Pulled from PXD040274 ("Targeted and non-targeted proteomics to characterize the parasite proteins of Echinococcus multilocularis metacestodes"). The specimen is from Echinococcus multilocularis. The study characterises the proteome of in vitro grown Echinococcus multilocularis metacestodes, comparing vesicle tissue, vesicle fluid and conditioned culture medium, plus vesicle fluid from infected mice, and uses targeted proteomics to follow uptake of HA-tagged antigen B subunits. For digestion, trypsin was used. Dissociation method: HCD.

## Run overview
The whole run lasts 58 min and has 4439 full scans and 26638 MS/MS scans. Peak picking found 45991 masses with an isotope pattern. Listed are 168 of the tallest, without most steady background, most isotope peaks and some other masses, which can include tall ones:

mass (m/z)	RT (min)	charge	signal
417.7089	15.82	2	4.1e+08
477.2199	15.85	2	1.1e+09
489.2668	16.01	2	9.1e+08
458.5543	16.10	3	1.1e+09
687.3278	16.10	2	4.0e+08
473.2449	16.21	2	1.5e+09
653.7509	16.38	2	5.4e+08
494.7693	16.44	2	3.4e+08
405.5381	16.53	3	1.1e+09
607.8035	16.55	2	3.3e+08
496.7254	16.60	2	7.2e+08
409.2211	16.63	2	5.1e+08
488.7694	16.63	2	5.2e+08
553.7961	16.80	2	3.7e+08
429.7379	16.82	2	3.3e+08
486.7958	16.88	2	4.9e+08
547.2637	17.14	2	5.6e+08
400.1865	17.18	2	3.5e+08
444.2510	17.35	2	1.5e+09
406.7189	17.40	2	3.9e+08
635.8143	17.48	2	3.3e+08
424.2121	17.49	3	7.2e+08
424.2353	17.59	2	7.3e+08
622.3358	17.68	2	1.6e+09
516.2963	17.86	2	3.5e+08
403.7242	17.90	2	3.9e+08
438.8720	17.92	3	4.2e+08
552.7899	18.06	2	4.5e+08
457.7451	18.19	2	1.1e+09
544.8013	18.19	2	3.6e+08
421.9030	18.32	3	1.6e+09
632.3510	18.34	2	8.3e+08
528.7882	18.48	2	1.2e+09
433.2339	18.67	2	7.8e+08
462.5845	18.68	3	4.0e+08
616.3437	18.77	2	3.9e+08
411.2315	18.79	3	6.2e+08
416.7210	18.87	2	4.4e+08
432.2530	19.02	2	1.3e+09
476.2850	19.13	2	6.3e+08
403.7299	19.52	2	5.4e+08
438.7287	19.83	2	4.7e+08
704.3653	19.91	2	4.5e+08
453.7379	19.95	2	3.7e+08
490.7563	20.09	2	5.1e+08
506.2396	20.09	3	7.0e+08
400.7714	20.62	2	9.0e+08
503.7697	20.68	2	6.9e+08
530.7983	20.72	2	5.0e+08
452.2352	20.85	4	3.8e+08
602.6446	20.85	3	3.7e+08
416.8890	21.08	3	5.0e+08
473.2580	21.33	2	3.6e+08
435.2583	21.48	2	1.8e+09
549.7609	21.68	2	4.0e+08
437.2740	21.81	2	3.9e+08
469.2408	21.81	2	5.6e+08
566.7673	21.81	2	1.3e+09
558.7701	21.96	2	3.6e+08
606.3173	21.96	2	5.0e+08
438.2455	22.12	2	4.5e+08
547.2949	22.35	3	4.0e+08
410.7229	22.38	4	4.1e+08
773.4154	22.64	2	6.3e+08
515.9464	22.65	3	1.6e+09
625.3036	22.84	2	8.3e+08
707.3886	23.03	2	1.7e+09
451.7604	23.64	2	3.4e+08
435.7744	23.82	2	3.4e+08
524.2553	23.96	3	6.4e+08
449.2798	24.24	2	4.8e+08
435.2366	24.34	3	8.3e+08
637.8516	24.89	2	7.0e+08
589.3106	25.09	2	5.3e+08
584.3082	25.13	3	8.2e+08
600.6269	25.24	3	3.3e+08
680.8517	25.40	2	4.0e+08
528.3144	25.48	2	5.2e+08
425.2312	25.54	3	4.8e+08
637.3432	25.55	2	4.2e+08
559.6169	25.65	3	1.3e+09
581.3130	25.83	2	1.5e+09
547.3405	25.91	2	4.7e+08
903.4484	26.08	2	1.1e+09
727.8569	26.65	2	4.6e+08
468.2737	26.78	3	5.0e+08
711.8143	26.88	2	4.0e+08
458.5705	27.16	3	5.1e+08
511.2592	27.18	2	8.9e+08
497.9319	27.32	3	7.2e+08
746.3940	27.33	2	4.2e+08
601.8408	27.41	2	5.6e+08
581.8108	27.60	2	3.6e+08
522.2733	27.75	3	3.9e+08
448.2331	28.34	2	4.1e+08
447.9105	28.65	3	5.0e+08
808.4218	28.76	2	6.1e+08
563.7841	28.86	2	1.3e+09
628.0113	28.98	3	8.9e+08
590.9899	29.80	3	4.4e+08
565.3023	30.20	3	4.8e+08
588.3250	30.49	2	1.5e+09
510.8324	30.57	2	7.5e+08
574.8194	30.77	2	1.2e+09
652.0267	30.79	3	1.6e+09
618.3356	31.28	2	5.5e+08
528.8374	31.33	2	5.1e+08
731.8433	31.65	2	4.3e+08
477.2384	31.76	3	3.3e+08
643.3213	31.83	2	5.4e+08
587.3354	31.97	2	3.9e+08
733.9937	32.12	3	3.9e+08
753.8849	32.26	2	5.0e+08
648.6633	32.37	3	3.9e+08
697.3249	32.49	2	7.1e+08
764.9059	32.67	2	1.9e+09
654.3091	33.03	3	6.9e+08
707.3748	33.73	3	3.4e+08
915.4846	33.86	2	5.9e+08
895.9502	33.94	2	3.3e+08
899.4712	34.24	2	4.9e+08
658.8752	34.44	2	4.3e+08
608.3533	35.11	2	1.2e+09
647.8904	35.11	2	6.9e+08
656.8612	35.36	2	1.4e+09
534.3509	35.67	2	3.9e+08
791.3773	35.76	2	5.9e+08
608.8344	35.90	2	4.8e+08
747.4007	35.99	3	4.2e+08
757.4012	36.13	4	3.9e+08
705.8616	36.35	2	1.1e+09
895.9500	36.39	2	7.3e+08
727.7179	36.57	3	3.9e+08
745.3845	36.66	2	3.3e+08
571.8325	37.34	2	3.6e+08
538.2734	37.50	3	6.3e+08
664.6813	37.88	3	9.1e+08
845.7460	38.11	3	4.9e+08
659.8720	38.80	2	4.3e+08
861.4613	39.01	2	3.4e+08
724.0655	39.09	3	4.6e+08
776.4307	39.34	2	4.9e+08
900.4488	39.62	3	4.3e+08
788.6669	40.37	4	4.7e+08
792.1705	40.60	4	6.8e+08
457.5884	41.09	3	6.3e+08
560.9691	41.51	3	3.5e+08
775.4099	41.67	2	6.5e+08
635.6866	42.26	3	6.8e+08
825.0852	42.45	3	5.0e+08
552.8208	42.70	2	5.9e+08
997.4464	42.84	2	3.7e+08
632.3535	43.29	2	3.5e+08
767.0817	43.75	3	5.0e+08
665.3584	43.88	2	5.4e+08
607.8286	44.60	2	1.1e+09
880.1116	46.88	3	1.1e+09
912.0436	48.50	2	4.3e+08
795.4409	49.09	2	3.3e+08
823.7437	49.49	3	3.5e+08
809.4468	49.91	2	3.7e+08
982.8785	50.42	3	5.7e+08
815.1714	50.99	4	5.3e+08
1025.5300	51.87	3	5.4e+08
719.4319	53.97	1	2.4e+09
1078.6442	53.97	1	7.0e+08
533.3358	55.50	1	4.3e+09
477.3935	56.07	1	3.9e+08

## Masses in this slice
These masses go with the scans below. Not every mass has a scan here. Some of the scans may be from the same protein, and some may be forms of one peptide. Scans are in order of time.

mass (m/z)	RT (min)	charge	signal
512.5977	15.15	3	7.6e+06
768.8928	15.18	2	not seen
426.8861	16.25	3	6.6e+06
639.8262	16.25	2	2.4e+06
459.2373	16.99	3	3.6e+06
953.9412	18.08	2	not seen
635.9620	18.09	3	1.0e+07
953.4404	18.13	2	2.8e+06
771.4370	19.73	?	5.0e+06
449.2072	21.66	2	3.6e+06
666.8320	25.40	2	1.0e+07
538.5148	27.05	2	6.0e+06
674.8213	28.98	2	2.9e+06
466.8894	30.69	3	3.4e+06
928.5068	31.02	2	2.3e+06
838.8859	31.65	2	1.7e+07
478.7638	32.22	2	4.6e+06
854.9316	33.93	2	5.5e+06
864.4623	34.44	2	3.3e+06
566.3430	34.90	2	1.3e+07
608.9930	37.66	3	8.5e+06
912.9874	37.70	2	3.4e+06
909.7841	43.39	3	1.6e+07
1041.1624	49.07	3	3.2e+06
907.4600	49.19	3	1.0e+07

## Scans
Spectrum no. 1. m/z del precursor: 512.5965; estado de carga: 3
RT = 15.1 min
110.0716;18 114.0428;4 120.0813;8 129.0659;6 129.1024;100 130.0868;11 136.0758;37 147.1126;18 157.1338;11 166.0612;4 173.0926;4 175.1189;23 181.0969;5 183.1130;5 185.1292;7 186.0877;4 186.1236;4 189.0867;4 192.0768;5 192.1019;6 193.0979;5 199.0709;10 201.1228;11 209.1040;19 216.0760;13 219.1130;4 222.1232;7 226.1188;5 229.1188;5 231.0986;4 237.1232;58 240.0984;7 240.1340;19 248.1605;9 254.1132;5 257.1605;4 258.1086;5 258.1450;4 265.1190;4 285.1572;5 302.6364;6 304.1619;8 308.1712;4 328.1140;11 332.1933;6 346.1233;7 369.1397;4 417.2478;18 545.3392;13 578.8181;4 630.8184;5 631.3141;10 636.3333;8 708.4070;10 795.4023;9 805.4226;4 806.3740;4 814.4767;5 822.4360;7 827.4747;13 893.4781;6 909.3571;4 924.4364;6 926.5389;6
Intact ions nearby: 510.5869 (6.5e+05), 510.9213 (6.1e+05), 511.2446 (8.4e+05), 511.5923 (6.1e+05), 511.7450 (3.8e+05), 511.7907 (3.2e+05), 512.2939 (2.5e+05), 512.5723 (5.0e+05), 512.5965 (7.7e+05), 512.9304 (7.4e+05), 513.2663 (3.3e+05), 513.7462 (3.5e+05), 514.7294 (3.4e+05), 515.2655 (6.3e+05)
Candidate: EKQEQANYKLER [strong, 95%]
Source protein: U1 small nuclear ribonucleoprotein 70 kDa (EmuJ_001019100, A0A068YGP8)
Interpreted peaks:
* 136.0758 = immonium Y
* 175.1189 = y1
* 240.1340 = b2-H2O
* 258.1450 = b2
* 304.1619 = y2
* 417.2478 = y3
* 545.3392 = y4
* 630.8184 = y10-H2O 2+
* 631.3141 = y10-NH3 2+
* 708.4070 = y5
* 805.4226 = y6-NH3
* 822.4360 = y6
* 893.4781 = y7

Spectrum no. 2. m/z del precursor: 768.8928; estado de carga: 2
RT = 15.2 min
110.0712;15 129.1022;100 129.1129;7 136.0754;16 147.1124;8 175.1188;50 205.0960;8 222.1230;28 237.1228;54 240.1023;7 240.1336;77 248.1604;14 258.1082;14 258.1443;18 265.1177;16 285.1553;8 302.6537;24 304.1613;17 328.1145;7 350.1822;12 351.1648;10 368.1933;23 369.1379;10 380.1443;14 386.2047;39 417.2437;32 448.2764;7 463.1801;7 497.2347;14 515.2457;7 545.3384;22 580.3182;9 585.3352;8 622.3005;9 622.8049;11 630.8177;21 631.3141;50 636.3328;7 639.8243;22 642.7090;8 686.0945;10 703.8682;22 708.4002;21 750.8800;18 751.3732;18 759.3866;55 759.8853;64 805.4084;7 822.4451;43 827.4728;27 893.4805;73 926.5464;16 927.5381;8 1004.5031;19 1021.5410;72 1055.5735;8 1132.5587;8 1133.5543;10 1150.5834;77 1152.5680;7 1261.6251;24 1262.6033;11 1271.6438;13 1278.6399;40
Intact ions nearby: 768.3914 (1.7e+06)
Candidate: EKQEQANYKLER selected as M+1 [very strong, 99%]
Source protein: U1 small nuclear ribonucleoprotein 70 kDa (EmuJ_001019100, A0A068YGP8)
Interpreted peaks:
* 129.1129 = immonium R
* 136.0754 = immonium Y
* 175.1188 = y1
* 240.1336 = b2-H2O
* 258.1082 = int(QE)
* 258.1443 = b2
* 304.1613 = y2
* 368.1933 = b3-H2O
* 386.2047 = b3
* 417.2437 = y3
* 497.2347 = b4-H2O
* 515.2457 = b4
* 545.3384 = y4
* 630.8177 = y10-H2O 2+
* 631.3141 = y10-NH3 2+
* 639.8243 = y10 2+
* 703.8682 = y11 2+
* 708.4002 = y5
* 759.3866 = parent-H2O 2+
* 759.8853 = parent-NH3 2+
* 822.4451 = y6
* 893.4805 = y7
* 1021.5410 = y8
* 1133.5543 = y9-NH3
* 1150.5834 = y9
* 1261.6251 = y10-NH3
* 1278.6399 = y10

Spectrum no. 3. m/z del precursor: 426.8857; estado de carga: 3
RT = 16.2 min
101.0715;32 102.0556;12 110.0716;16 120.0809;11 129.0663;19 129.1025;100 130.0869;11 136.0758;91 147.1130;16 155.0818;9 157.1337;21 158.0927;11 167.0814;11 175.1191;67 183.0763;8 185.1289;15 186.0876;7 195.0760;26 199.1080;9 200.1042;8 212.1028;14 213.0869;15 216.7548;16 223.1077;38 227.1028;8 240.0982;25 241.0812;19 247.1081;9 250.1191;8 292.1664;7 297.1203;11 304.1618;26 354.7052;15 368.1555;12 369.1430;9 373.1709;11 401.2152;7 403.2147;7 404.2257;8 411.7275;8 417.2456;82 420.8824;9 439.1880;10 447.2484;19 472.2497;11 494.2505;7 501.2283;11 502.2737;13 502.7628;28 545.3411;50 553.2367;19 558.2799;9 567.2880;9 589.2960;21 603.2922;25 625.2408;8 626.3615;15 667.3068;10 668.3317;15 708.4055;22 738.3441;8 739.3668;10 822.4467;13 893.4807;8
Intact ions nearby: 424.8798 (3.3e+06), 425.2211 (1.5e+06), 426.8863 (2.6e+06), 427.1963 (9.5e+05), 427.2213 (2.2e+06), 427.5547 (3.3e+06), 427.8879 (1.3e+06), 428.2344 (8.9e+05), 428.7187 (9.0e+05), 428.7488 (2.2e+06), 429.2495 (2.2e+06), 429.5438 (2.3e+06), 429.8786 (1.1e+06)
Compared with scan 1, this peptide measures about 257.13 Da lighter. Recurring here: scan 1's y1, y2, y3, y4, y5, y6 and y7.
Candidate: QEQANYKLER [very strong, 99%]
Source protein: U1 small nuclear ribonucleoprotein 70 kDa (EmuJ_001019100, A0A068YGP8)
Interpreted peaks:
* 101.0715 = a1
* 102.0556 = immonium E
* 136.0758 = immonium Y
* 158.0927 = y1-NH3
* 175.1191 = y1
* 186.0876 = int(AN)
* 200.1042 = int(QA)
* 240.0982 = b2-H2O
* 241.0812 = b2-NH3
* 292.1664 = int(YK)
* 304.1618 = y2
* 354.7052 = y5 2+
* 368.1555 = b3-H2O
* 369.1430 = b3-NH3
* 403.2147 = y6-NH3 2+
* 411.7275 = y6 2+
* 417.2456 = y3
* 420.8824 = parent-H2O 3+
* 447.2484 = y7 2+
* 502.2737 = y8-H2O 2+
* 502.7628 = y8-NH3 2+
* 545.3411 = y4
* 553.2367 = b5-H2O
* 567.2880 = y9-NH3 2+
* 708.4055 = y5
* 822.4467 = y6
* 893.4807 = y7

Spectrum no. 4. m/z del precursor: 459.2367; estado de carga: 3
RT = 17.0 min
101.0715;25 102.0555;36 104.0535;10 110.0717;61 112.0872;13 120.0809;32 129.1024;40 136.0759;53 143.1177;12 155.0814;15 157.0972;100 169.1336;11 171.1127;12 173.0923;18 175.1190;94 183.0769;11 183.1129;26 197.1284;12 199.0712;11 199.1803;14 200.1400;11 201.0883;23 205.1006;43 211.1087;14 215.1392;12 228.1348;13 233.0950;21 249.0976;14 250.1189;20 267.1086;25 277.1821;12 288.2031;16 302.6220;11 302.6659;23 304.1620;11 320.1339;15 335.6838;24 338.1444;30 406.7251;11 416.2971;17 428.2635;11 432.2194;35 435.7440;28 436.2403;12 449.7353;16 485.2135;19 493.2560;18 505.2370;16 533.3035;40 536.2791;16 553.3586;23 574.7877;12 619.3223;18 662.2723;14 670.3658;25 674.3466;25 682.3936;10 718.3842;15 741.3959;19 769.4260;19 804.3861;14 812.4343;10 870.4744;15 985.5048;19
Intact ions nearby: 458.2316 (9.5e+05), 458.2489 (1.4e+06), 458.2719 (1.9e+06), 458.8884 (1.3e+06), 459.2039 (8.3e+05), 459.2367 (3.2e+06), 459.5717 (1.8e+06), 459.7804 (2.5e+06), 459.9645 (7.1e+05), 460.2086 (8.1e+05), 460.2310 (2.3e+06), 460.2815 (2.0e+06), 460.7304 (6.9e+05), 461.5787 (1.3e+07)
Candidate: LNYDTSEHKLR [very strong, 99%]
Source protein: U1 small nuclear ribonucleoprotein 70 kDa (EmuJ_001019100, A0A068YGP8)
Interpreted peaks:
* 102.0555 = immonium E
* 110.0717 = immonium H
* 112.0872 = immonium R-NH3
* 136.0759 = immonium Y
* 175.1190 = y1
* 200.1400 = a2
* 211.1087 = b2-NH3
* 228.1348 = b2
* 277.1821 = y4 2+
* 288.2031 = y2
* 416.2971 = y3
* 435.7440 = y7 2+
* 493.2560 = y8 2+
* 553.3586 = y4
* 574.7877 = y9 2+
* 682.3936 = y5
* 769.4260 = y6
* 870.4744 = y7
* 985.5048 = y8
Looks chimeric with: EHAFVEDDGAER, 3+, precursor 458.87. Ions: b2 267.1086, y2 304.1620, b3 338.1444, y4 432.2194, b4 485.2135, y6 662.2723

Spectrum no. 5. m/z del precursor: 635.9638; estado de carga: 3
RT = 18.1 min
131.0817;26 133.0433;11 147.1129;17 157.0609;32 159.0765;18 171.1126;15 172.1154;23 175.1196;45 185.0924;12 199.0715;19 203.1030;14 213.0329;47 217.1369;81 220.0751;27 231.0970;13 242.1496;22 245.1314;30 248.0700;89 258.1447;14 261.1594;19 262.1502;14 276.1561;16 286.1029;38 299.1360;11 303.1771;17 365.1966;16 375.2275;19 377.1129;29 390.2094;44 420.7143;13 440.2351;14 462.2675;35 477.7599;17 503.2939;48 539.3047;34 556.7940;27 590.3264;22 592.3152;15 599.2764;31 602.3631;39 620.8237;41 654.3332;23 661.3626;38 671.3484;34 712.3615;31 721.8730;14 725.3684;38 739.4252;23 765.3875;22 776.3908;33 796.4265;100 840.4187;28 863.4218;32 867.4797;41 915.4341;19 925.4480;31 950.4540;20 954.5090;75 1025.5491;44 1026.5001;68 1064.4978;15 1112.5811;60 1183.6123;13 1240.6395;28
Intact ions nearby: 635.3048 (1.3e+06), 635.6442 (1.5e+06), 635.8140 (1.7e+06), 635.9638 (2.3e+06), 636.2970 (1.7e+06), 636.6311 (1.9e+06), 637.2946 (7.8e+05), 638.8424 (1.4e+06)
Candidate: SC(+57.02)ESTTGASASAGHVISQR [very strong, 99%]
Source protein: Ubiquitin fusion degradation protein 1 (EmuJ_000786200, A0A068Y658)
Interpreted peaks:
* 131.0817 = int(TG-CO)
* 133.0433 = immonium C(cam)
* 159.0765 = int(TG)
* 175.1196 = y1
* 185.0924 = int(TT-H2O)
* 203.1030 = int(TT)
* 220.0751 = a2
* 248.0700 = b2
* 303.1771 = y2
* 377.1129 = b3
* 390.2094 = y3
* 477.7599 = y9 2+
* 503.2939 = y4
* 556.7940 = y11 2+
* 592.3152 = y12 2+
* 602.3631 = y5
* 620.8237 = y13 2+
* 671.3484 = y14 2+
* 721.8730 = y15 2+
* 739.4252 = y6
* 765.3875 = y16 2+
* 867.4797 = y8
* 954.5090 = y9
* 1025.5491 = y10
* 1112.5811 = y11
* 1183.6123 = y12
* 1240.6395 = y13
Looks chimeric with: MLTEAADVHQR, 2+, precursor 635.81. Ions: b2 245.1314, y3 440.2351, y4 539.3047, y5 654.3332, y6 725.3684, y8 925.4480, y9 1026.5001

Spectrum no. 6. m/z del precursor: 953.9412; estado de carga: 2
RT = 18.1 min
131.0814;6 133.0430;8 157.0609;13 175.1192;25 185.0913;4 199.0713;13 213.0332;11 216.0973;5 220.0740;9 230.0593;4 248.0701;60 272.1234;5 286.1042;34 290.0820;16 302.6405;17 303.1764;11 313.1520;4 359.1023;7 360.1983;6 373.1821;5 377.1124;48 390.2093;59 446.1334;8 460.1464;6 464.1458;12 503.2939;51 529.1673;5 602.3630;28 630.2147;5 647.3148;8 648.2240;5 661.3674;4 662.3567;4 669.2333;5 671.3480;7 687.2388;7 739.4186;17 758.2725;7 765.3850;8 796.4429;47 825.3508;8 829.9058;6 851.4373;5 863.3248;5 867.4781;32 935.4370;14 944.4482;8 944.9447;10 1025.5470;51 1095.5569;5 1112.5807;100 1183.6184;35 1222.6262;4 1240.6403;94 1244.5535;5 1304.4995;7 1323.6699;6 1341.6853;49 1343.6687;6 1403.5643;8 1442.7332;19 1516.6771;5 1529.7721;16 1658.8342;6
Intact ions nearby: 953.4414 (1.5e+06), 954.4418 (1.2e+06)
Candidate: SC(+57.02)ESTTGASASAGHVISQR selected as M+1 [very strong, 99%]
Source protein: Ubiquitin fusion degradation protein 1 (EmuJ_000786200, A0A068Y658)
Interpreted peaks:
* 133.0430 = immonium C(cam)
* 175.1192 = y1
* 216.0973 = int(SQ)
* 220.0740 = a2
* 230.0593 = b2-H2O
* 248.0701 = b2
* 290.0820 = int(C(+57.02)E)
* 303.1764 = y2
* 359.1023 = b3-H2O
* 373.1821 = y3-NH3
* 377.1124 = b3
* 390.2093 = y3
* 446.1334 = b4-H2O
* 464.1458 = b4
* 503.2939 = y4
* 602.3630 = y5
* 648.2240 = b6-H2O
* 671.3480 = y14 2+
* 739.4186 = y6
* 765.3850 = y16 2+
* 796.4429 = y7
* 829.9058 = y17 2+
* 863.3248 = b9-H2O
* 867.4781 = y8
* 1025.5470 = y10
* 1095.5569 = y11-NH3
* 1112.5807 = y11
* 1183.6184 = y12
* 1222.6262 = y13-H2O
* 1240.6403 = y13
* 1323.6699 = y14-H2O
* 1341.6853 = y14
* 1442.7332 = y15
* 1516.6771 = b16
* 1529.7721 = y16

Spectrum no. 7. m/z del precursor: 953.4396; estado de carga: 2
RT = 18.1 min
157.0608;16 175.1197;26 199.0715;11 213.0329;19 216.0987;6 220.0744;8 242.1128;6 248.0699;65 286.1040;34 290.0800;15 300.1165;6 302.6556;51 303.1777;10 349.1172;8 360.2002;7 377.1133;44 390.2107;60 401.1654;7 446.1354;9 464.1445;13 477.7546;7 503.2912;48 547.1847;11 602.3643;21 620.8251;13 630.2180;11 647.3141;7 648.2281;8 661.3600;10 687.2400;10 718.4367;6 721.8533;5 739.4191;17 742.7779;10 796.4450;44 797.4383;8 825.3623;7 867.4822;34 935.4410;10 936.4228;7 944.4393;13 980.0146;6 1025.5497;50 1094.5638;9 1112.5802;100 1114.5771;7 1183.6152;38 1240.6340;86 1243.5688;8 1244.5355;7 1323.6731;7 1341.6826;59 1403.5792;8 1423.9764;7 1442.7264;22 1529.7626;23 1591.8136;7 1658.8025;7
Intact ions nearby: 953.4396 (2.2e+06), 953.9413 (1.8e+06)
The same neutral mass as scan 5, in a different charge state and at about the same time. The peaks in common include scan 5's y6, y8, y9 2+, y10, y11, y12, y13 and y13 2+.
Candidate: SC(+57.02)ESTTGASASAGHVISQR [very strong, 99%]
Source protein: Ubiquitin fusion degradation protein 1 (EmuJ_000786200, A0A068Y658)
Interpreted peaks:
* 175.1197 = y1
* 216.0987 = int(SQ)
* 220.0744 = a2
* 248.0699 = b2
* 290.0800 = int(C(+57.02)E)
* 303.1777 = y2
* 349.1172 = a3
* 377.1133 = b3
* 390.2107 = y3
* 446.1354 = b4-H2O
* 464.1445 = b4
* 477.7546 = y9 2+
* 503.2912 = y4
* 547.1847 = b5-H2O
* 602.3643 = y5
* 620.8251 = y13 2+
* 648.2281 = b6-H2O
* 739.4191 = y6
* 796.4450 = y7
* 867.4822 = y8
* 944.4393 = parent-H2O 2+
* 1025.5497 = y10
* 1094.5638 = y11-H2O
* 1112.5802 = y11
* 1183.6152 = y12
* 1240.6340 = y13
* 1323.6731 = y14-H2O
* 1341.6826 = y14
* 1403.5792 = b15
* 1442.7264 = y15
* 1529.7626 = y16
* 1658.8025 = y17

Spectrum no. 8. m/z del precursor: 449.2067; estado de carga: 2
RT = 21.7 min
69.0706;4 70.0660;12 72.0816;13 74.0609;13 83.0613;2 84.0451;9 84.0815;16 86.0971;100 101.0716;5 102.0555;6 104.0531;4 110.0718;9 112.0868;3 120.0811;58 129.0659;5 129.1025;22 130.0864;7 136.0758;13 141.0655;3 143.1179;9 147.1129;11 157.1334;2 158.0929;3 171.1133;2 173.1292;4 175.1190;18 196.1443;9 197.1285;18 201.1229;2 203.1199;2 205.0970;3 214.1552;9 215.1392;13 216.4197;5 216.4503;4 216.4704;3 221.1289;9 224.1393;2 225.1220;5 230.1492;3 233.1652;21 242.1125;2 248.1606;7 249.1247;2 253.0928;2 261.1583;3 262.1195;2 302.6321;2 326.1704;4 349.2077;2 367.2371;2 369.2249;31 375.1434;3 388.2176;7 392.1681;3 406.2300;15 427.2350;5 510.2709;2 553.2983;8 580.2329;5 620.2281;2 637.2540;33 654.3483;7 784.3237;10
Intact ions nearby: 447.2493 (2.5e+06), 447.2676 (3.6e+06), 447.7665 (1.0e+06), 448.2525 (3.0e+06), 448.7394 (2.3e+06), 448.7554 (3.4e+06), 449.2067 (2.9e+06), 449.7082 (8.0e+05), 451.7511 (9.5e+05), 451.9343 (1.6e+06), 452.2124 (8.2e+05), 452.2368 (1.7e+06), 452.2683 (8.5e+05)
Candidate: IFGGMGC(+57.02)R [very strong, 99%]
Source protein: Ubiquitin fusion degradation protein 1 (EmuJ_000786200, A0A068Y658)
Interpreted peaks:
* 86.0971 = immonium L/I
* 104.0531 = immonium M
* 112.0868 = immonium R-NH3
* 120.0811 = immonium F
* 158.0929 = y1-NH3
* 175.1190 = y1
* 205.0970 = int(FG)
* 233.1652 = a2
* 261.1583 = b2
* 262.1195 = int(FGG)
* 375.1434 = y3-NH3
* 392.1681 = y3
* 580.2329 = y5
* 620.2281 = y6-NH3
* 637.2540 = y6
* 784.3237 = y7

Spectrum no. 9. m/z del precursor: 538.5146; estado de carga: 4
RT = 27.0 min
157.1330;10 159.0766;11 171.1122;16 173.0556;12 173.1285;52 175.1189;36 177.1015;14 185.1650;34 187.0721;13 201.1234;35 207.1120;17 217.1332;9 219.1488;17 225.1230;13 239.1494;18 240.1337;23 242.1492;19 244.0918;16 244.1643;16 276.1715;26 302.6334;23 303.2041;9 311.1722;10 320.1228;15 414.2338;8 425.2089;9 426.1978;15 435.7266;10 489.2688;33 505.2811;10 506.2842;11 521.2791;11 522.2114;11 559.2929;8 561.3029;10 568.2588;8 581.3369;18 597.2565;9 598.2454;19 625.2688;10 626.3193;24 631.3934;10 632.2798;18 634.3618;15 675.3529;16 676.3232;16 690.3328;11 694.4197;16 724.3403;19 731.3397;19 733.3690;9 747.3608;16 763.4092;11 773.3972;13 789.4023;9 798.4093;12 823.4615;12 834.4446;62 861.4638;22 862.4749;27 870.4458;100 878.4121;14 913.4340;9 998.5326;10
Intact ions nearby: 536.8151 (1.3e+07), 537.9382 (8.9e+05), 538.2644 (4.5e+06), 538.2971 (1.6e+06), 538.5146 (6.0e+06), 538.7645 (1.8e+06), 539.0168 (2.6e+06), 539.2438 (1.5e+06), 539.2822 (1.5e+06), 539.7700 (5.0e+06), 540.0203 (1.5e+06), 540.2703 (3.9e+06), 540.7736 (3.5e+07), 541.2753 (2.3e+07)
Candidate: QKADDGADGFFKPFHGEGVK selected as M+1 [strong, 90%]
Source protein: Ubiquitin fusion degradation protein 1 (EmuJ_000786200, A0A068Y658)
Interpreted peaks:
* 239.1494 = b2-H2O
* 240.1337 = b2-NH3
* 244.0918 = int(DGA)
* 303.2041 = y3
* 311.1722 = b3-NH3
* 320.1228 = int(DGF)
* 414.2338 = y4-H2O
* 425.2089 = b4-H2O
* 426.1978 = b4-NH3
* 435.7266 = y8 2+
* 489.2688 = y5
* 597.2565 = b6-H2O
* 598.2454 = b6-NH3
* 625.2688 = int(PFHGEG)
* 626.3193 = y6
* 632.2798 = b12-NH3 2+
* 675.3529 = y12 2+
* 724.3403 = y13-NH3 2+
* 773.3972 = y7
* 870.4458 = y8
* 998.5326 = y9

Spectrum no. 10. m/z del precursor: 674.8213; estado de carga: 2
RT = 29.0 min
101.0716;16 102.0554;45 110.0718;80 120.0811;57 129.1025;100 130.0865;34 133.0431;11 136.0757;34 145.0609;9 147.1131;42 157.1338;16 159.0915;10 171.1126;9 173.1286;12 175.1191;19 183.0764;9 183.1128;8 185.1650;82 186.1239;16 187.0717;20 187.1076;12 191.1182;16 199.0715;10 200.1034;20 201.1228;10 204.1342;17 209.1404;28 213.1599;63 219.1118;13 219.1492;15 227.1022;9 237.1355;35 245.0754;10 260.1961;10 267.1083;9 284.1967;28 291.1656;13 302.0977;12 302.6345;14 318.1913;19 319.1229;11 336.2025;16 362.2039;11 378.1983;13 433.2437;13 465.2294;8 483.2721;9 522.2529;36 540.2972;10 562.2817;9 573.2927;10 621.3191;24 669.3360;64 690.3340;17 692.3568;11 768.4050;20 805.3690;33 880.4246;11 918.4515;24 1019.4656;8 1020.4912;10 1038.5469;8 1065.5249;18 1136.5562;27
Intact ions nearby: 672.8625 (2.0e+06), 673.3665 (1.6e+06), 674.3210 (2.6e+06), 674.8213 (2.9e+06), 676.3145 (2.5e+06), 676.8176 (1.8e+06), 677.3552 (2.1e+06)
Candidate: no confident match

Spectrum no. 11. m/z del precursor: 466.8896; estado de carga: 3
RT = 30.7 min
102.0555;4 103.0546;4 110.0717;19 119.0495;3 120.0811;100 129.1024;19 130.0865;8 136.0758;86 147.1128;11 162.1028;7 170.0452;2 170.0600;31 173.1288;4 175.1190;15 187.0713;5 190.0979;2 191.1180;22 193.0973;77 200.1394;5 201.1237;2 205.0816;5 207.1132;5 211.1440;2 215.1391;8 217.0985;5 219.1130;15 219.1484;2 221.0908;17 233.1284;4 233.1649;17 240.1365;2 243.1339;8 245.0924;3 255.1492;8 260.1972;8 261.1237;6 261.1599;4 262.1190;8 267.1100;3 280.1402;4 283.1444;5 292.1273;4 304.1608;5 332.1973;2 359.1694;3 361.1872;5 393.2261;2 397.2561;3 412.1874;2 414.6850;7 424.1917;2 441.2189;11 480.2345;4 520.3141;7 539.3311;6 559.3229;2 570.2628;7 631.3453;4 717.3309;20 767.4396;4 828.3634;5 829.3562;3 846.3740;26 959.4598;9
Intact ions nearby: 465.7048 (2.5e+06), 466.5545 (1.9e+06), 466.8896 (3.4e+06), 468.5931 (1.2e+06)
Candidate: GYAFIEFEHER selected as M+1 [very strong, 99%]
Source protein: U1 small nuclear ribonucleoprotein 70 kDa (EmuJ_001019100, A0A068YGP8)
Interpreted peaks:
* 102.0555 = immonium E
* 110.0717 = immonium H
* 120.0811 = immonium F
* 136.0758 = immonium Y
* 175.1190 = y1
* 191.1180 = int(AF-CO)
* 193.0973 = a2
* 215.1391 = int(IE-CO)
* 219.1130 = int(AF)
* 221.0908 = b2
* 233.1649 = int(FI-CO)
* 243.1339 = int(IE)
* 261.1599 = int(FI)
* 267.1100 = int(EH)
* 292.1273 = b3
* 304.1608 = y2
* 332.1973 = int(AFI)
* 359.1694 = y5 2+
* 414.6850 = y6-H2O 2+
* 424.1917 = y3-NH3
* 441.2189 = y3
* 480.2345 = y7 2+
* 570.2628 = y4
* 717.3309 = y5
* 828.3634 = y6-H2O
* 829.3562 = y6-NH3
* 846.3740 = y6
* 959.4598 = y7

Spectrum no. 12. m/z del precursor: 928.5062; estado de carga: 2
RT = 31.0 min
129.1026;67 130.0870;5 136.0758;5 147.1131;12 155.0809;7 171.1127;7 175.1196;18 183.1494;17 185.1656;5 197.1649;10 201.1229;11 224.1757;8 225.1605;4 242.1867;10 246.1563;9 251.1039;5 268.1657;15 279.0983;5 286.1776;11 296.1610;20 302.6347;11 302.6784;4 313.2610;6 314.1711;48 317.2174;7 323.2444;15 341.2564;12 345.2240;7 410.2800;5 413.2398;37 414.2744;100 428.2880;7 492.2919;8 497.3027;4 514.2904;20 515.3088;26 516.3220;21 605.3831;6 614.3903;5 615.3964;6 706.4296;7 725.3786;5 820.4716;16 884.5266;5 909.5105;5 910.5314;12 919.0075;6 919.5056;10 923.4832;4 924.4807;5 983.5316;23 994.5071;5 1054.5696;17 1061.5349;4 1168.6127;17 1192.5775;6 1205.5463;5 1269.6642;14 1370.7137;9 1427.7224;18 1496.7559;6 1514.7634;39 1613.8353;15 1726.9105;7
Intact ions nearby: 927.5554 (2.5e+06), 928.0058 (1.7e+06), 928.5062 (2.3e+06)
Candidate: KLVSGTTNAYNTLFVAR selected as M+1 [very strong, 99%]
Source protein: U1 small nuclear ribonucleoprotein 70 kDa (EmuJ_001019100, A0A068YGP8)
Interpreted peaks:
* 136.0758 = immonium Y
* 175.1196 = y1
* 224.1757 = b2-H2O
* 225.1605 = b2-NH3
* 242.1867 = b2
* 246.1563 = y2
* 313.2610 = a3
* 323.2444 = b3-H2O
* 341.2564 = b3
* 345.2240 = y3
* 410.2800 = b4-H2O
* 428.2880 = b4
* 492.2919 = y4
* 605.3831 = y5
* 706.4296 = y6
* 820.4716 = y7
* 919.0075 = parent-H2O 2+
* 919.5056 = parent-NH3 2+
* 983.5316 = y8
* 1054.5696 = y9
* 1168.6127 = y10
* 1269.6642 = y11
* 1370.7137 = y12
* 1427.7224 = y13
* 1496.7559 = y14-H2O
* 1514.7634 = y14
* 1613.8353 = y15
* 1726.9105 = y16

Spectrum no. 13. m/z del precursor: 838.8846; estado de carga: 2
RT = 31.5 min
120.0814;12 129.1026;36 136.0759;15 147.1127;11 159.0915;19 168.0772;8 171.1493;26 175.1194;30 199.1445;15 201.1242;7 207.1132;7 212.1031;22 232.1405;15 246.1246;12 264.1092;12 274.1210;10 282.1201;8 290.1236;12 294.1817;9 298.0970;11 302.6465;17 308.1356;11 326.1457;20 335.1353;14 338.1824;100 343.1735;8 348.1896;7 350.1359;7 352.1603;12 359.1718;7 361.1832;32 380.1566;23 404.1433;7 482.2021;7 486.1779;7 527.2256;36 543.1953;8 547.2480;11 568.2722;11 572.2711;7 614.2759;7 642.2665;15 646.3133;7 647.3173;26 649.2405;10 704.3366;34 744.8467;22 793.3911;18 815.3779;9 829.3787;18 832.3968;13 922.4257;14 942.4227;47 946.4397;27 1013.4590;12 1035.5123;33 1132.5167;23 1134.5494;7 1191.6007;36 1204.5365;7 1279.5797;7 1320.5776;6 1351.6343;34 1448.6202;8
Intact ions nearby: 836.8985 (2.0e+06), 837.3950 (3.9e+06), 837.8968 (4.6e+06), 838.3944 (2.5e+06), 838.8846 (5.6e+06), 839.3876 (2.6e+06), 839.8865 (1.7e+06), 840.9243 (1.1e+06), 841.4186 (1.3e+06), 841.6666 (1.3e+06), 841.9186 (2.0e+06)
Candidate: STHC(+57.02)GVLEFVADEGR [strong, 90%]
Source protein: Ubiquitin fusion degradation protein 1 (EmuJ_000786200, A0A068Y658)
Interpreted peaks:
* 120.0814 = immonium F
* 175.1194 = y1
* 232.1405 = y2
* 308.1356 = b3-H2O
* 326.1457 = b3
* 343.1735 = y3-H2O
* 361.1832 = y3
* 486.1779 = b4
* 543.1953 = b5
* 547.2480 = y5
* 614.2759 = a6
* 642.2665 = b6
* 646.3133 = y6
* 744.8467 = y13 2+
* 793.3911 = y7
* 922.4257 = y8
* 1013.4590 = b9-H2O
* 1035.5123 = y9
* 1191.6007 = y11
* 1351.6343 = y12

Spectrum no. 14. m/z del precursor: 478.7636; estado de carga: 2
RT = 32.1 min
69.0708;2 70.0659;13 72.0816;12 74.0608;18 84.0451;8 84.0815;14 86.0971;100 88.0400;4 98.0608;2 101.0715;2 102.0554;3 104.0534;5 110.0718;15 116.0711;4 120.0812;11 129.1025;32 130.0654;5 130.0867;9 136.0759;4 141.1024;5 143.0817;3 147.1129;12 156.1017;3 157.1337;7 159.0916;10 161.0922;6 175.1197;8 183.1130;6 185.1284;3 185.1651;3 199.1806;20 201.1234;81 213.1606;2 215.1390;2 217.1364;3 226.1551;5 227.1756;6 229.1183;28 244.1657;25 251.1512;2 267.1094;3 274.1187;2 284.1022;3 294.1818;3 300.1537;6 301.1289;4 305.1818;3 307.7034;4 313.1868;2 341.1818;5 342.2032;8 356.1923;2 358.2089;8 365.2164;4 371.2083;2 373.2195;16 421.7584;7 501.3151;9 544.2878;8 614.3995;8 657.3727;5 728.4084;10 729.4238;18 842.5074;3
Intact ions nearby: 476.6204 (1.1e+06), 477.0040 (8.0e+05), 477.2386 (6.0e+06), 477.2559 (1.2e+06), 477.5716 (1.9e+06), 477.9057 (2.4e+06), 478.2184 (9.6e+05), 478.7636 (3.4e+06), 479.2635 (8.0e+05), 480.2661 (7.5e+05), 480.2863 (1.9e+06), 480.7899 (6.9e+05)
Candidate: DLALWNPK [very strong, 99%]
Source protein: U1 small nuclear ribonucleoprotein 70 kDa (EmuJ_001019100, A0A068YGP8)
Interpreted peaks:
* 70.0659 = immonium P
* 84.0815 = immonium K-NH3
* 86.0971 = immonium L/I
* 88.0400 = a1
* 129.1025 = y1-H2O
* 130.0867 = y1-NH3
* 147.1129 = y1
* 157.1337 = int(LA-CO)
* 159.0916 = immonium W
* 185.1284 = int(LA)
* 201.1234 = a2
* 226.1551 = y2-H2O
* 229.1183 = b2
* 244.1657 = y2
* 300.1537 = b3
* 301.1289 = int(WN)
* 341.1818 = y3-NH3
* 356.1923 = y6-NH3 2+
* 358.2089 = y3
* 371.2083 = int(ALW)
* 544.2878 = y4
* 657.3727 = y5
* 728.4084 = y6

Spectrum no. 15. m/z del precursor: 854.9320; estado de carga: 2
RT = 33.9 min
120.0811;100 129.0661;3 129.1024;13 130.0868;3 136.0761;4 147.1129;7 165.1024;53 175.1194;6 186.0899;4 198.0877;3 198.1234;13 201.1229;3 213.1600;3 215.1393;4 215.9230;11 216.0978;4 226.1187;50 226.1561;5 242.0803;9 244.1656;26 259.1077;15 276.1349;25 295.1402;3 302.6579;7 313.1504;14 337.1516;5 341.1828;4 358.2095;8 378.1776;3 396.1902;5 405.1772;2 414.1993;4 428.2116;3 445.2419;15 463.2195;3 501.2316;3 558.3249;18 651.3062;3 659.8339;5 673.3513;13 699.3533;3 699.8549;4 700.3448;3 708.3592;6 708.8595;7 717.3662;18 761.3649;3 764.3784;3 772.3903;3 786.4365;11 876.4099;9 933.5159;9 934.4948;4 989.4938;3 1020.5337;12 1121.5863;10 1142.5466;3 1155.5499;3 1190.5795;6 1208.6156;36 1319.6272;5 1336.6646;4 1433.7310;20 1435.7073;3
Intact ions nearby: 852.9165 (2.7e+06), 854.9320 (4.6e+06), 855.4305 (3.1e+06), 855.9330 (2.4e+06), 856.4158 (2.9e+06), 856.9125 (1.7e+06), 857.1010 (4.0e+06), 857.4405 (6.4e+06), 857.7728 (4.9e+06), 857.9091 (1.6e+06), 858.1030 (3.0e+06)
Candidate: FQPQSTSFLDISNPK [very strong, 99%]
Source protein: Ubiquitin fusion degradation protein 1 (EmuJ_000786200, A0A068Y658)
Interpreted peaks:
* 120.0811 = immonium F
* 129.1024 = y1-H2O
* 130.0868 = y1-NH3
* 147.1129 = y1
* 198.0877 = int(QS-H2O)
* 198.1234 = int(QP-CO)
* 201.1229 = int(IS)
* 216.0978 = int(QS)
* 226.1187 = int(QP)
* 226.1561 = y2-H2O
* 244.1656 = y2
* 259.1077 = b2-NH3
* 276.1349 = b2
* 295.1402 = int(PQS-H2O)
* 313.1504 = int(PQS)
* 341.1828 = y3-NH3
* 358.2095 = y3
* 414.1993 = int(PQST)
* 428.2116 = y4-NH3
* 445.2419 = y4
* 463.2195 = int(SFLD)
* 501.2316 = int(PQSTS)
* 558.3249 = y5
* 659.8339 = y12-H2O 2+
* 673.3513 = y6
* 708.3592 = y13-H2O 2+
* 708.8595 = y13-NH3 2+
* 717.3662 = y13 2+
* 772.3903 = y14-H2O 2+
* 786.4365 = y7
* 933.5159 = y8
* 1020.5337 = y9
* 1121.5863 = y10
* 1208.6156 = y11
* 1336.6646 = y12
* 1433.7310 = y13

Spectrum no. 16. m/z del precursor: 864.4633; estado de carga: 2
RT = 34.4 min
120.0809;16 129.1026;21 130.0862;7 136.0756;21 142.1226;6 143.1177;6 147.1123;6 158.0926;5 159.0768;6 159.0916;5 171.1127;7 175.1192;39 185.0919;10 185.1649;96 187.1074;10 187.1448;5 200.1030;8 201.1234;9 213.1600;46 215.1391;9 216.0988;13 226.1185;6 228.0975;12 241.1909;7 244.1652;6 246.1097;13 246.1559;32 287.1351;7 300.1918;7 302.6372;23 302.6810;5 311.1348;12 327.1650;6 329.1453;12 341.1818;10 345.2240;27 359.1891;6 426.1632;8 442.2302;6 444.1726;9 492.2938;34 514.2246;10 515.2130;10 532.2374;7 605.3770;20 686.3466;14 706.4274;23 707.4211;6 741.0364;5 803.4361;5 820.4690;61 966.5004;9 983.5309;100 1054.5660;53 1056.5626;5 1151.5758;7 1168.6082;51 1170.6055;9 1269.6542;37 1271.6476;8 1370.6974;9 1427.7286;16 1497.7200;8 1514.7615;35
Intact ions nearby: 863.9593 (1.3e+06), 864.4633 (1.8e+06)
Candidate: LVSGTTNAYNTLFVAR selected as M+1 [very strong, 99%]
Source protein: U1 small nuclear ribonucleoprotein 70 kDa (EmuJ_001019100, A0A068YGP8)
Interpreted peaks:
* 120.0809 = immonium F
* 136.0756 = immonium Y
* 143.1177 = int(VA-CO)
* 158.0926 = y1-NH3
* 159.0768 = int(GT)
* 171.1127 = int(VA)
* 175.1192 = y1
* 185.1649 = a2
* 187.1074 = int(VS)
* 187.1448 = int(TL-CO)
* 213.1600 = b2
* 215.1391 = int(TL)
* 216.0988 = int(TN)
* 228.0975 = int(SGT-H2O)
* 246.1097 = int(SGT)
* 246.1559 = y2
* 287.1351 = int(TNA)
* 300.1918 = b3
* 345.2240 = y3
* 492.2938 = y4
* 605.3770 = y5
* 706.4274 = y6
* 803.4361 = y7-NH3
* 820.4690 = y7
* 966.5004 = y8-NH3
* 983.5309 = y8
* 1054.5660 = y9
* 1151.5758 = y10-NH3
* 1168.6082 = y10
* 1269.6542 = y11
* 1370.6974 = y12
* 1427.7286 = y13
* 1497.7200 = y14-NH3
* 1514.7615 = y14

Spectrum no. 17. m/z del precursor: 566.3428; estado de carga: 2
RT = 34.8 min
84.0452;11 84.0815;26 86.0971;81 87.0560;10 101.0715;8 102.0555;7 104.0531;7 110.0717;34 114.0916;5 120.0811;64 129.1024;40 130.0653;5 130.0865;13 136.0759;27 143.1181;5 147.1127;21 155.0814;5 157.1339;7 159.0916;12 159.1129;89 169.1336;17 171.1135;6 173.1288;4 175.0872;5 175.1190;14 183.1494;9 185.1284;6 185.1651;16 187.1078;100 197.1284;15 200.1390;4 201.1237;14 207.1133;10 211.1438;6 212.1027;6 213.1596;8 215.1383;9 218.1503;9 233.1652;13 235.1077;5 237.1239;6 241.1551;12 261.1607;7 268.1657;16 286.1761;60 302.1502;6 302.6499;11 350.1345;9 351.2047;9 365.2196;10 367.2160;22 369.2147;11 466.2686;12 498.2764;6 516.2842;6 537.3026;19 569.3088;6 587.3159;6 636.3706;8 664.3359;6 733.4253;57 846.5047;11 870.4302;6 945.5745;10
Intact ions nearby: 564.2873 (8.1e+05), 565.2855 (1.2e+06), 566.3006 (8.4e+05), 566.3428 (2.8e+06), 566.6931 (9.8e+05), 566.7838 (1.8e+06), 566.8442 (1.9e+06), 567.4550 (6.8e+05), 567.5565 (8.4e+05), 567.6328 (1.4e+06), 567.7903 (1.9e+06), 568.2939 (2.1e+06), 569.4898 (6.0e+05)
Candidate: SVVLPVATFAK [very strong, 99%]
Source protein: Ubiquitin fusion degradation protein 1 (EmuJ_000786200, A0A068Y658)
Interpreted peaks:
* 84.0815 = immonium K-NH3
* 86.0971 = immonium L/I
* 120.0811 = immonium F
* 129.1024 = y1-H2O
* 130.0865 = y1-NH3
* 143.1181 = int(VA-CO)
* 147.1127 = y1
* 159.1129 = a2
* 169.1336 = int(PV-CO)
* 171.1135 = int(VA)
* 183.1494 = int(LP-CO)
* 185.1651 = int(VL-CO)
* 187.1078 = b2
* 197.1284 = int(PV)
* 200.1390 = y2-H2O
* 201.1237 = y2-NH3
* 211.1438 = int(LP)
* 213.1596 = int(VL)
* 218.1503 = y2
* 268.1657 = b3-H2O
* 286.1761 = b3
* 365.2196 = y3
* 367.2160 = y7 2+
* 369.2147 = int(PVAT)
* 466.2686 = y4
* 516.2842 = int(PVATF)
* 537.3026 = y5
* 587.3159 = int(PVATFA)
* 636.3706 = y6
* 733.4253 = y7
* 846.5047 = y8
* 945.5745 = y9

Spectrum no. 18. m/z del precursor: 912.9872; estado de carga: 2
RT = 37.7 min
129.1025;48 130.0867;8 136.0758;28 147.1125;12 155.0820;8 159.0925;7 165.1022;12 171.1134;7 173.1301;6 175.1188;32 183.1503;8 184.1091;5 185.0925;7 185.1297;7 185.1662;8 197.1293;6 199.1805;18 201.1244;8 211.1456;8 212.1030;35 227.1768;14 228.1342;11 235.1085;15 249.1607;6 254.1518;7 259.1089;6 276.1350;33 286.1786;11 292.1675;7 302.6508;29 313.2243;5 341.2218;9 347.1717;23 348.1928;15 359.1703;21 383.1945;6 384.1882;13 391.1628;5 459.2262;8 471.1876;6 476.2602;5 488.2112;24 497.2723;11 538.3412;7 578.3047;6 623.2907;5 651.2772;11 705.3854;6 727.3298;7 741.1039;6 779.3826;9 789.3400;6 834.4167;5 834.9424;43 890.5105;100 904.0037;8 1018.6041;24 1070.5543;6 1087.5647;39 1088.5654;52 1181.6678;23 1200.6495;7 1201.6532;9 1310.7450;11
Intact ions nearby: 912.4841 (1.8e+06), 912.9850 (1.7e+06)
Candidate: GVPNFEYKPGSLTFLR [strong, 90%]
Source protein: Ubiquitin fusion degradation protein 1 (EmuJ_000786200, A0A068Y658)
Interpreted peaks:
* 129.1025 = a2
* 136.0758 = immonium Y
* 175.1188 = y1
* 254.1518 = b3
* 359.1703 = int(PNF)
* 391.1628 = int(NFE)
* 459.2262 = b8-H2O 2+
* 488.2112 = int(PNFE)
* 651.2772 = int(PNFEY)
* 834.9424 = y14 2+
* 890.5105 = y8
* 1018.6041 = y9
* 1181.6678 = y10

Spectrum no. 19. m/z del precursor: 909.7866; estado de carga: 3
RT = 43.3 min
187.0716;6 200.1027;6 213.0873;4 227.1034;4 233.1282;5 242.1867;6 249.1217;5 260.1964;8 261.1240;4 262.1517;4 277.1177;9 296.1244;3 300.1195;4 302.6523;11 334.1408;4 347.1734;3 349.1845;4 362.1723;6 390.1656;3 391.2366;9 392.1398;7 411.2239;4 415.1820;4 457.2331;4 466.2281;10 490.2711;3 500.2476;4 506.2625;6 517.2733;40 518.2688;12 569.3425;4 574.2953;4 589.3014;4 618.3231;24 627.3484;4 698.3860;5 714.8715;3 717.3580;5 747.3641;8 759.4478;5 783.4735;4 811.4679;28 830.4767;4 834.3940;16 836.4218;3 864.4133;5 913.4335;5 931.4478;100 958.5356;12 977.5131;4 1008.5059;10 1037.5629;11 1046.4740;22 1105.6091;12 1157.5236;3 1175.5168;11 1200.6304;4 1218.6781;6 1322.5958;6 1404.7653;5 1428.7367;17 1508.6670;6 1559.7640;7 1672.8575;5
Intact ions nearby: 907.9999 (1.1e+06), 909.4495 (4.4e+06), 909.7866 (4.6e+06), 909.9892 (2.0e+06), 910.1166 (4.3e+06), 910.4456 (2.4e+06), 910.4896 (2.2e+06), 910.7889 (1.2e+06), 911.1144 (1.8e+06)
Candidate: KLPYTGVAQFLGEFEDPSETPASSR selected as M+1 [very strong, 99%]
Source protein: U1 small nuclear ribonucleoprotein 70 kDa (EmuJ_001019100, A0A068YGP8)
Interpreted peaks:
* 187.0716 = int(GE)
* 200.1027 = int(AQ)
* 213.0873 = int(DP)
* 233.1282 = int(PY-CO)
* 242.1867 = b2
* 249.1217 = int(EF-CO)
* 261.1240 = int(PY)
* 262.1517 = y2
* 277.1177 = int(EF)
* 300.1195 = int(DPS)
* 334.1408 = int(GEF)
* 347.1734 = int(AQF)
* 349.1845 = y3
* 362.1723 = int(PYT)
* 415.1820 = int(PSET)
* 466.2281 = y9 2+
* 500.2476 = y5-NH3
* 517.2733 = y5
* 589.3014 = int(PYTGVA)
* 618.3231 = y6
* 747.3641 = y7
* 759.4478 = b7
* 830.4767 = b8
* 834.3940 = y8
* 913.4335 = y9-H2O
* 931.4478 = y9
* 958.5356 = b9
* 1046.4740 = y10
* 1105.6091 = b10
* 1157.5236 = y11-H2O
* 1175.5168 = y11
* 1218.6781 = b11
* 1322.5958 = y12
* 1404.7653 = b13
* 1508.6670 = y14

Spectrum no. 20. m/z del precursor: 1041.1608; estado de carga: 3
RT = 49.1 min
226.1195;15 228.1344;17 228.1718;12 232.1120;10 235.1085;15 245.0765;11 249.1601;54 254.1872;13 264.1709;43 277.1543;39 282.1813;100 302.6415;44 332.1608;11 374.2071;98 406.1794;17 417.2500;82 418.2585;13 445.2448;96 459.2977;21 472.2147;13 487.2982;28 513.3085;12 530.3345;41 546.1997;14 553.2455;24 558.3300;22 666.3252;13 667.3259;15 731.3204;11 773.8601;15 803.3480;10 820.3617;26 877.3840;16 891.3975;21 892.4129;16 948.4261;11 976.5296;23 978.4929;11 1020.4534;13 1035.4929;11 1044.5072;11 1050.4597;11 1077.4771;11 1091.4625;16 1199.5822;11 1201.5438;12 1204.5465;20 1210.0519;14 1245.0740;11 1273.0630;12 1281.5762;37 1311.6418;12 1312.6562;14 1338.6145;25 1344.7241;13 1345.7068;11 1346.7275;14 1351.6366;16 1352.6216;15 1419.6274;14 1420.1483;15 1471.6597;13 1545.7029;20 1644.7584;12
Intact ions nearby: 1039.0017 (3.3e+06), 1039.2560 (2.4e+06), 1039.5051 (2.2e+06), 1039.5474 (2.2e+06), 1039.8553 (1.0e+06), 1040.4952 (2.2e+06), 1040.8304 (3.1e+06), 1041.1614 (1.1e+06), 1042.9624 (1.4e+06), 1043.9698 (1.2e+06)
Candidate: unidentified

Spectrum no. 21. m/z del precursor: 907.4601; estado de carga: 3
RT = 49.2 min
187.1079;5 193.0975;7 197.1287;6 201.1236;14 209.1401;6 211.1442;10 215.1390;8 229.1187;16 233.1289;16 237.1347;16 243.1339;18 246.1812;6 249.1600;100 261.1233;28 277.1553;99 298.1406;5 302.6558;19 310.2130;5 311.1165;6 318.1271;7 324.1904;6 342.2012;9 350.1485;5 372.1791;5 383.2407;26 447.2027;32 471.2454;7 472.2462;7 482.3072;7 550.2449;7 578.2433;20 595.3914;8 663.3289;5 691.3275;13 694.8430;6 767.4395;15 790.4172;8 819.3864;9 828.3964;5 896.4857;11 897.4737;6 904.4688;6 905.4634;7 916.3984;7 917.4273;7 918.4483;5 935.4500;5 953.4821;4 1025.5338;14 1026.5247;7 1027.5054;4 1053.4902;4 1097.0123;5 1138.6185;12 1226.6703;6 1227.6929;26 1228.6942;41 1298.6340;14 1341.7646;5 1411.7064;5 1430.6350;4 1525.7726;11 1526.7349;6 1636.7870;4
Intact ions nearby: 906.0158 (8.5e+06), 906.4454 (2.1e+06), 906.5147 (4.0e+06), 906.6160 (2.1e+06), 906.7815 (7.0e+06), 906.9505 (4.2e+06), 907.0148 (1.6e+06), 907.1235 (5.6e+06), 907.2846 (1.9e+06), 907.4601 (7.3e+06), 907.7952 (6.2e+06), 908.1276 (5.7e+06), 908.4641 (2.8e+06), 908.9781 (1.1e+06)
Candidate: IYVPYWMLQNLC(+57.02)LEEGDLVHVK selected as M+1 [very strong, 98%]
Source protein: Ubiquitin fusion degradation protein 1 (EmuJ_000786200, A0A068Y658)
Interpreted peaks:
* 197.1287 = int(VP)
* 201.1236 = int(DL-CO)
* 209.1401 = int(VH-CO)
* 215.1390 = int(LE-CO)
* 229.1187 = int(DL)
* 233.1289 = int(PY-CO)
* 237.1347 = int(VH)
* 243.1339 = int(LE)
* 246.1812 = y2
* 249.1600 = a2
* 261.1233 = int(PY)
* 277.1553 = b2
* 318.1271 = int(WM)
* 350.1485 = int(YW)
* 372.1791 = int(LEE)
* 383.2407 = y3
* 447.2027 = int(PYW)
* 482.3072 = y4
* 578.2433 = int(PYWM)
* 595.3914 = y5
* 691.3275 = int(PYWML)
* 767.4395 = y7
* 819.3864 = int(PYWMLQ)
* 896.4857 = y8
* 935.4500 = b7-H2O
* 1025.5338 = y9
* 1138.6185 = y10
* 1298.6340 = y11
* 1411.7064 = y12
* 1525.7726 = y13
* 1636.7870 = y14-NH3

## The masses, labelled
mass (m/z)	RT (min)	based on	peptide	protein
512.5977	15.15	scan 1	EKQEQANYKLER	U1 small nuclear ribonucleoprotein 70 kDa (A0A068YGP8)
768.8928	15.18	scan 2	EKQEQANYKLER selected as M+1	U1 small nuclear ribonucleoprotein 70 kDa (A0A068YGP8)
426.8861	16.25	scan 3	QEQANYKLER	U1 small nuclear ribonucleoprotein 70 kDa (A0A068YGP8)
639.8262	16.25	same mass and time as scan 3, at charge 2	QEQANYKLER	U1 small nuclear ribonucleoprotein 70 kDa (A0A068YGP8)
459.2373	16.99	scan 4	LNYDTSEHKLR	U1 small nuclear ribonucleoprotein 70 kDa (A0A068YGP8)
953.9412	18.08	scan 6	SC(+57.02)ESTTGASASAGHVISQR selected as M+1	Ubiquitin fusion degradation protein 1 (A0A068Y658)
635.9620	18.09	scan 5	SC(+57.02)ESTTGASASAGHVISQR	Ubiquitin fusion degradation protein 1 (A0A068Y658)
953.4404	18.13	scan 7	SC(+57.02)ESTTGASASAGHVISQR	Ubiquitin fusion degradation protein 1 (A0A068Y658)
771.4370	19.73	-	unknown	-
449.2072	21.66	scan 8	IFGGMGC(+57.02)R	Ubiquitin fusion degradation protein 1 (A0A068Y658)
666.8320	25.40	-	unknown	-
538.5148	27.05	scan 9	QKADDGADGFFKPFHGEGVK selected as M+1	Ubiquitin fusion degradation protein 1 (A0A068Y658)
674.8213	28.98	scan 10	unknown	-
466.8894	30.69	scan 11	GYAFIEFEHER selected as M+1	U1 small nuclear ribonucleoprotein 70 kDa (A0A068YGP8)
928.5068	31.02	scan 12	KLVSGTTNAYNTLFVAR selected as M+1	U1 small nuclear ribonucleoprotein 70 kDa (A0A068YGP8)
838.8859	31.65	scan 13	STHC(+57.02)GVLEFVADEGR	Ubiquitin fusion degradation protein 1 (A0A068Y658)
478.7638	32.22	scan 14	DLALWNPK	U1 small nuclear ribonucleoprotein 70 kDa (A0A068YGP8)
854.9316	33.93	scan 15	FQPQSTSFLDISNPK	Ubiquitin fusion degradation protein 1 (A0A068Y658)
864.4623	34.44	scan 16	LVSGTTNAYNTLFVAR selected as M+1	U1 small nuclear ribonucleoprotein 70 kDa (A0A068YGP8)
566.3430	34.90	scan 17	SVVLPVATFAK	Ubiquitin fusion degradation protein 1 (A0A068Y658)
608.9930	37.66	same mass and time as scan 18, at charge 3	GVPNFEYKPGSLTFLR	Ubiquitin fusion degradation protein 1 (A0A068Y658)
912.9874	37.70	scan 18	GVPNFEYKPGSLTFLR	Ubiquitin fusion degradation protein 1 (A0A068Y658)
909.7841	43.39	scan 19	KLPYTGVAQFLGEFEDPSETPASSR selected as M+1	U1 small nuclear ribonucleoprotein 70 kDa (A0A068YGP8)
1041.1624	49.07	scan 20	unknown	-
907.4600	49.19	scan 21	IYVPYWMLQNLC(+57.02)LEEGDLVHVK selected as M+1	Ubiquitin fusion degradation protein 1 (A0A068Y658)

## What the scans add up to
- Scans 1, 2, 3, 4, 11, 12, 14, 16 and 19: 8 peptides of U1 small nuclear ribonucleoprotein 70 kDa (EmuJ_001019100, A0A068YGP8). These scans cover residues 33-57, 71-118 and 143-153 of its 291 residues.
- Scans 5, 6, 7, 8, 9, 13, 15, 17, 18 and 21: 8 peptides of Ubiquitin fusion degradation protein 1 (EmuJ_000786200, A0A068Y658). These scans cover residues 66-128, 217-224, 229-263 and 267-286 of its 295 residues.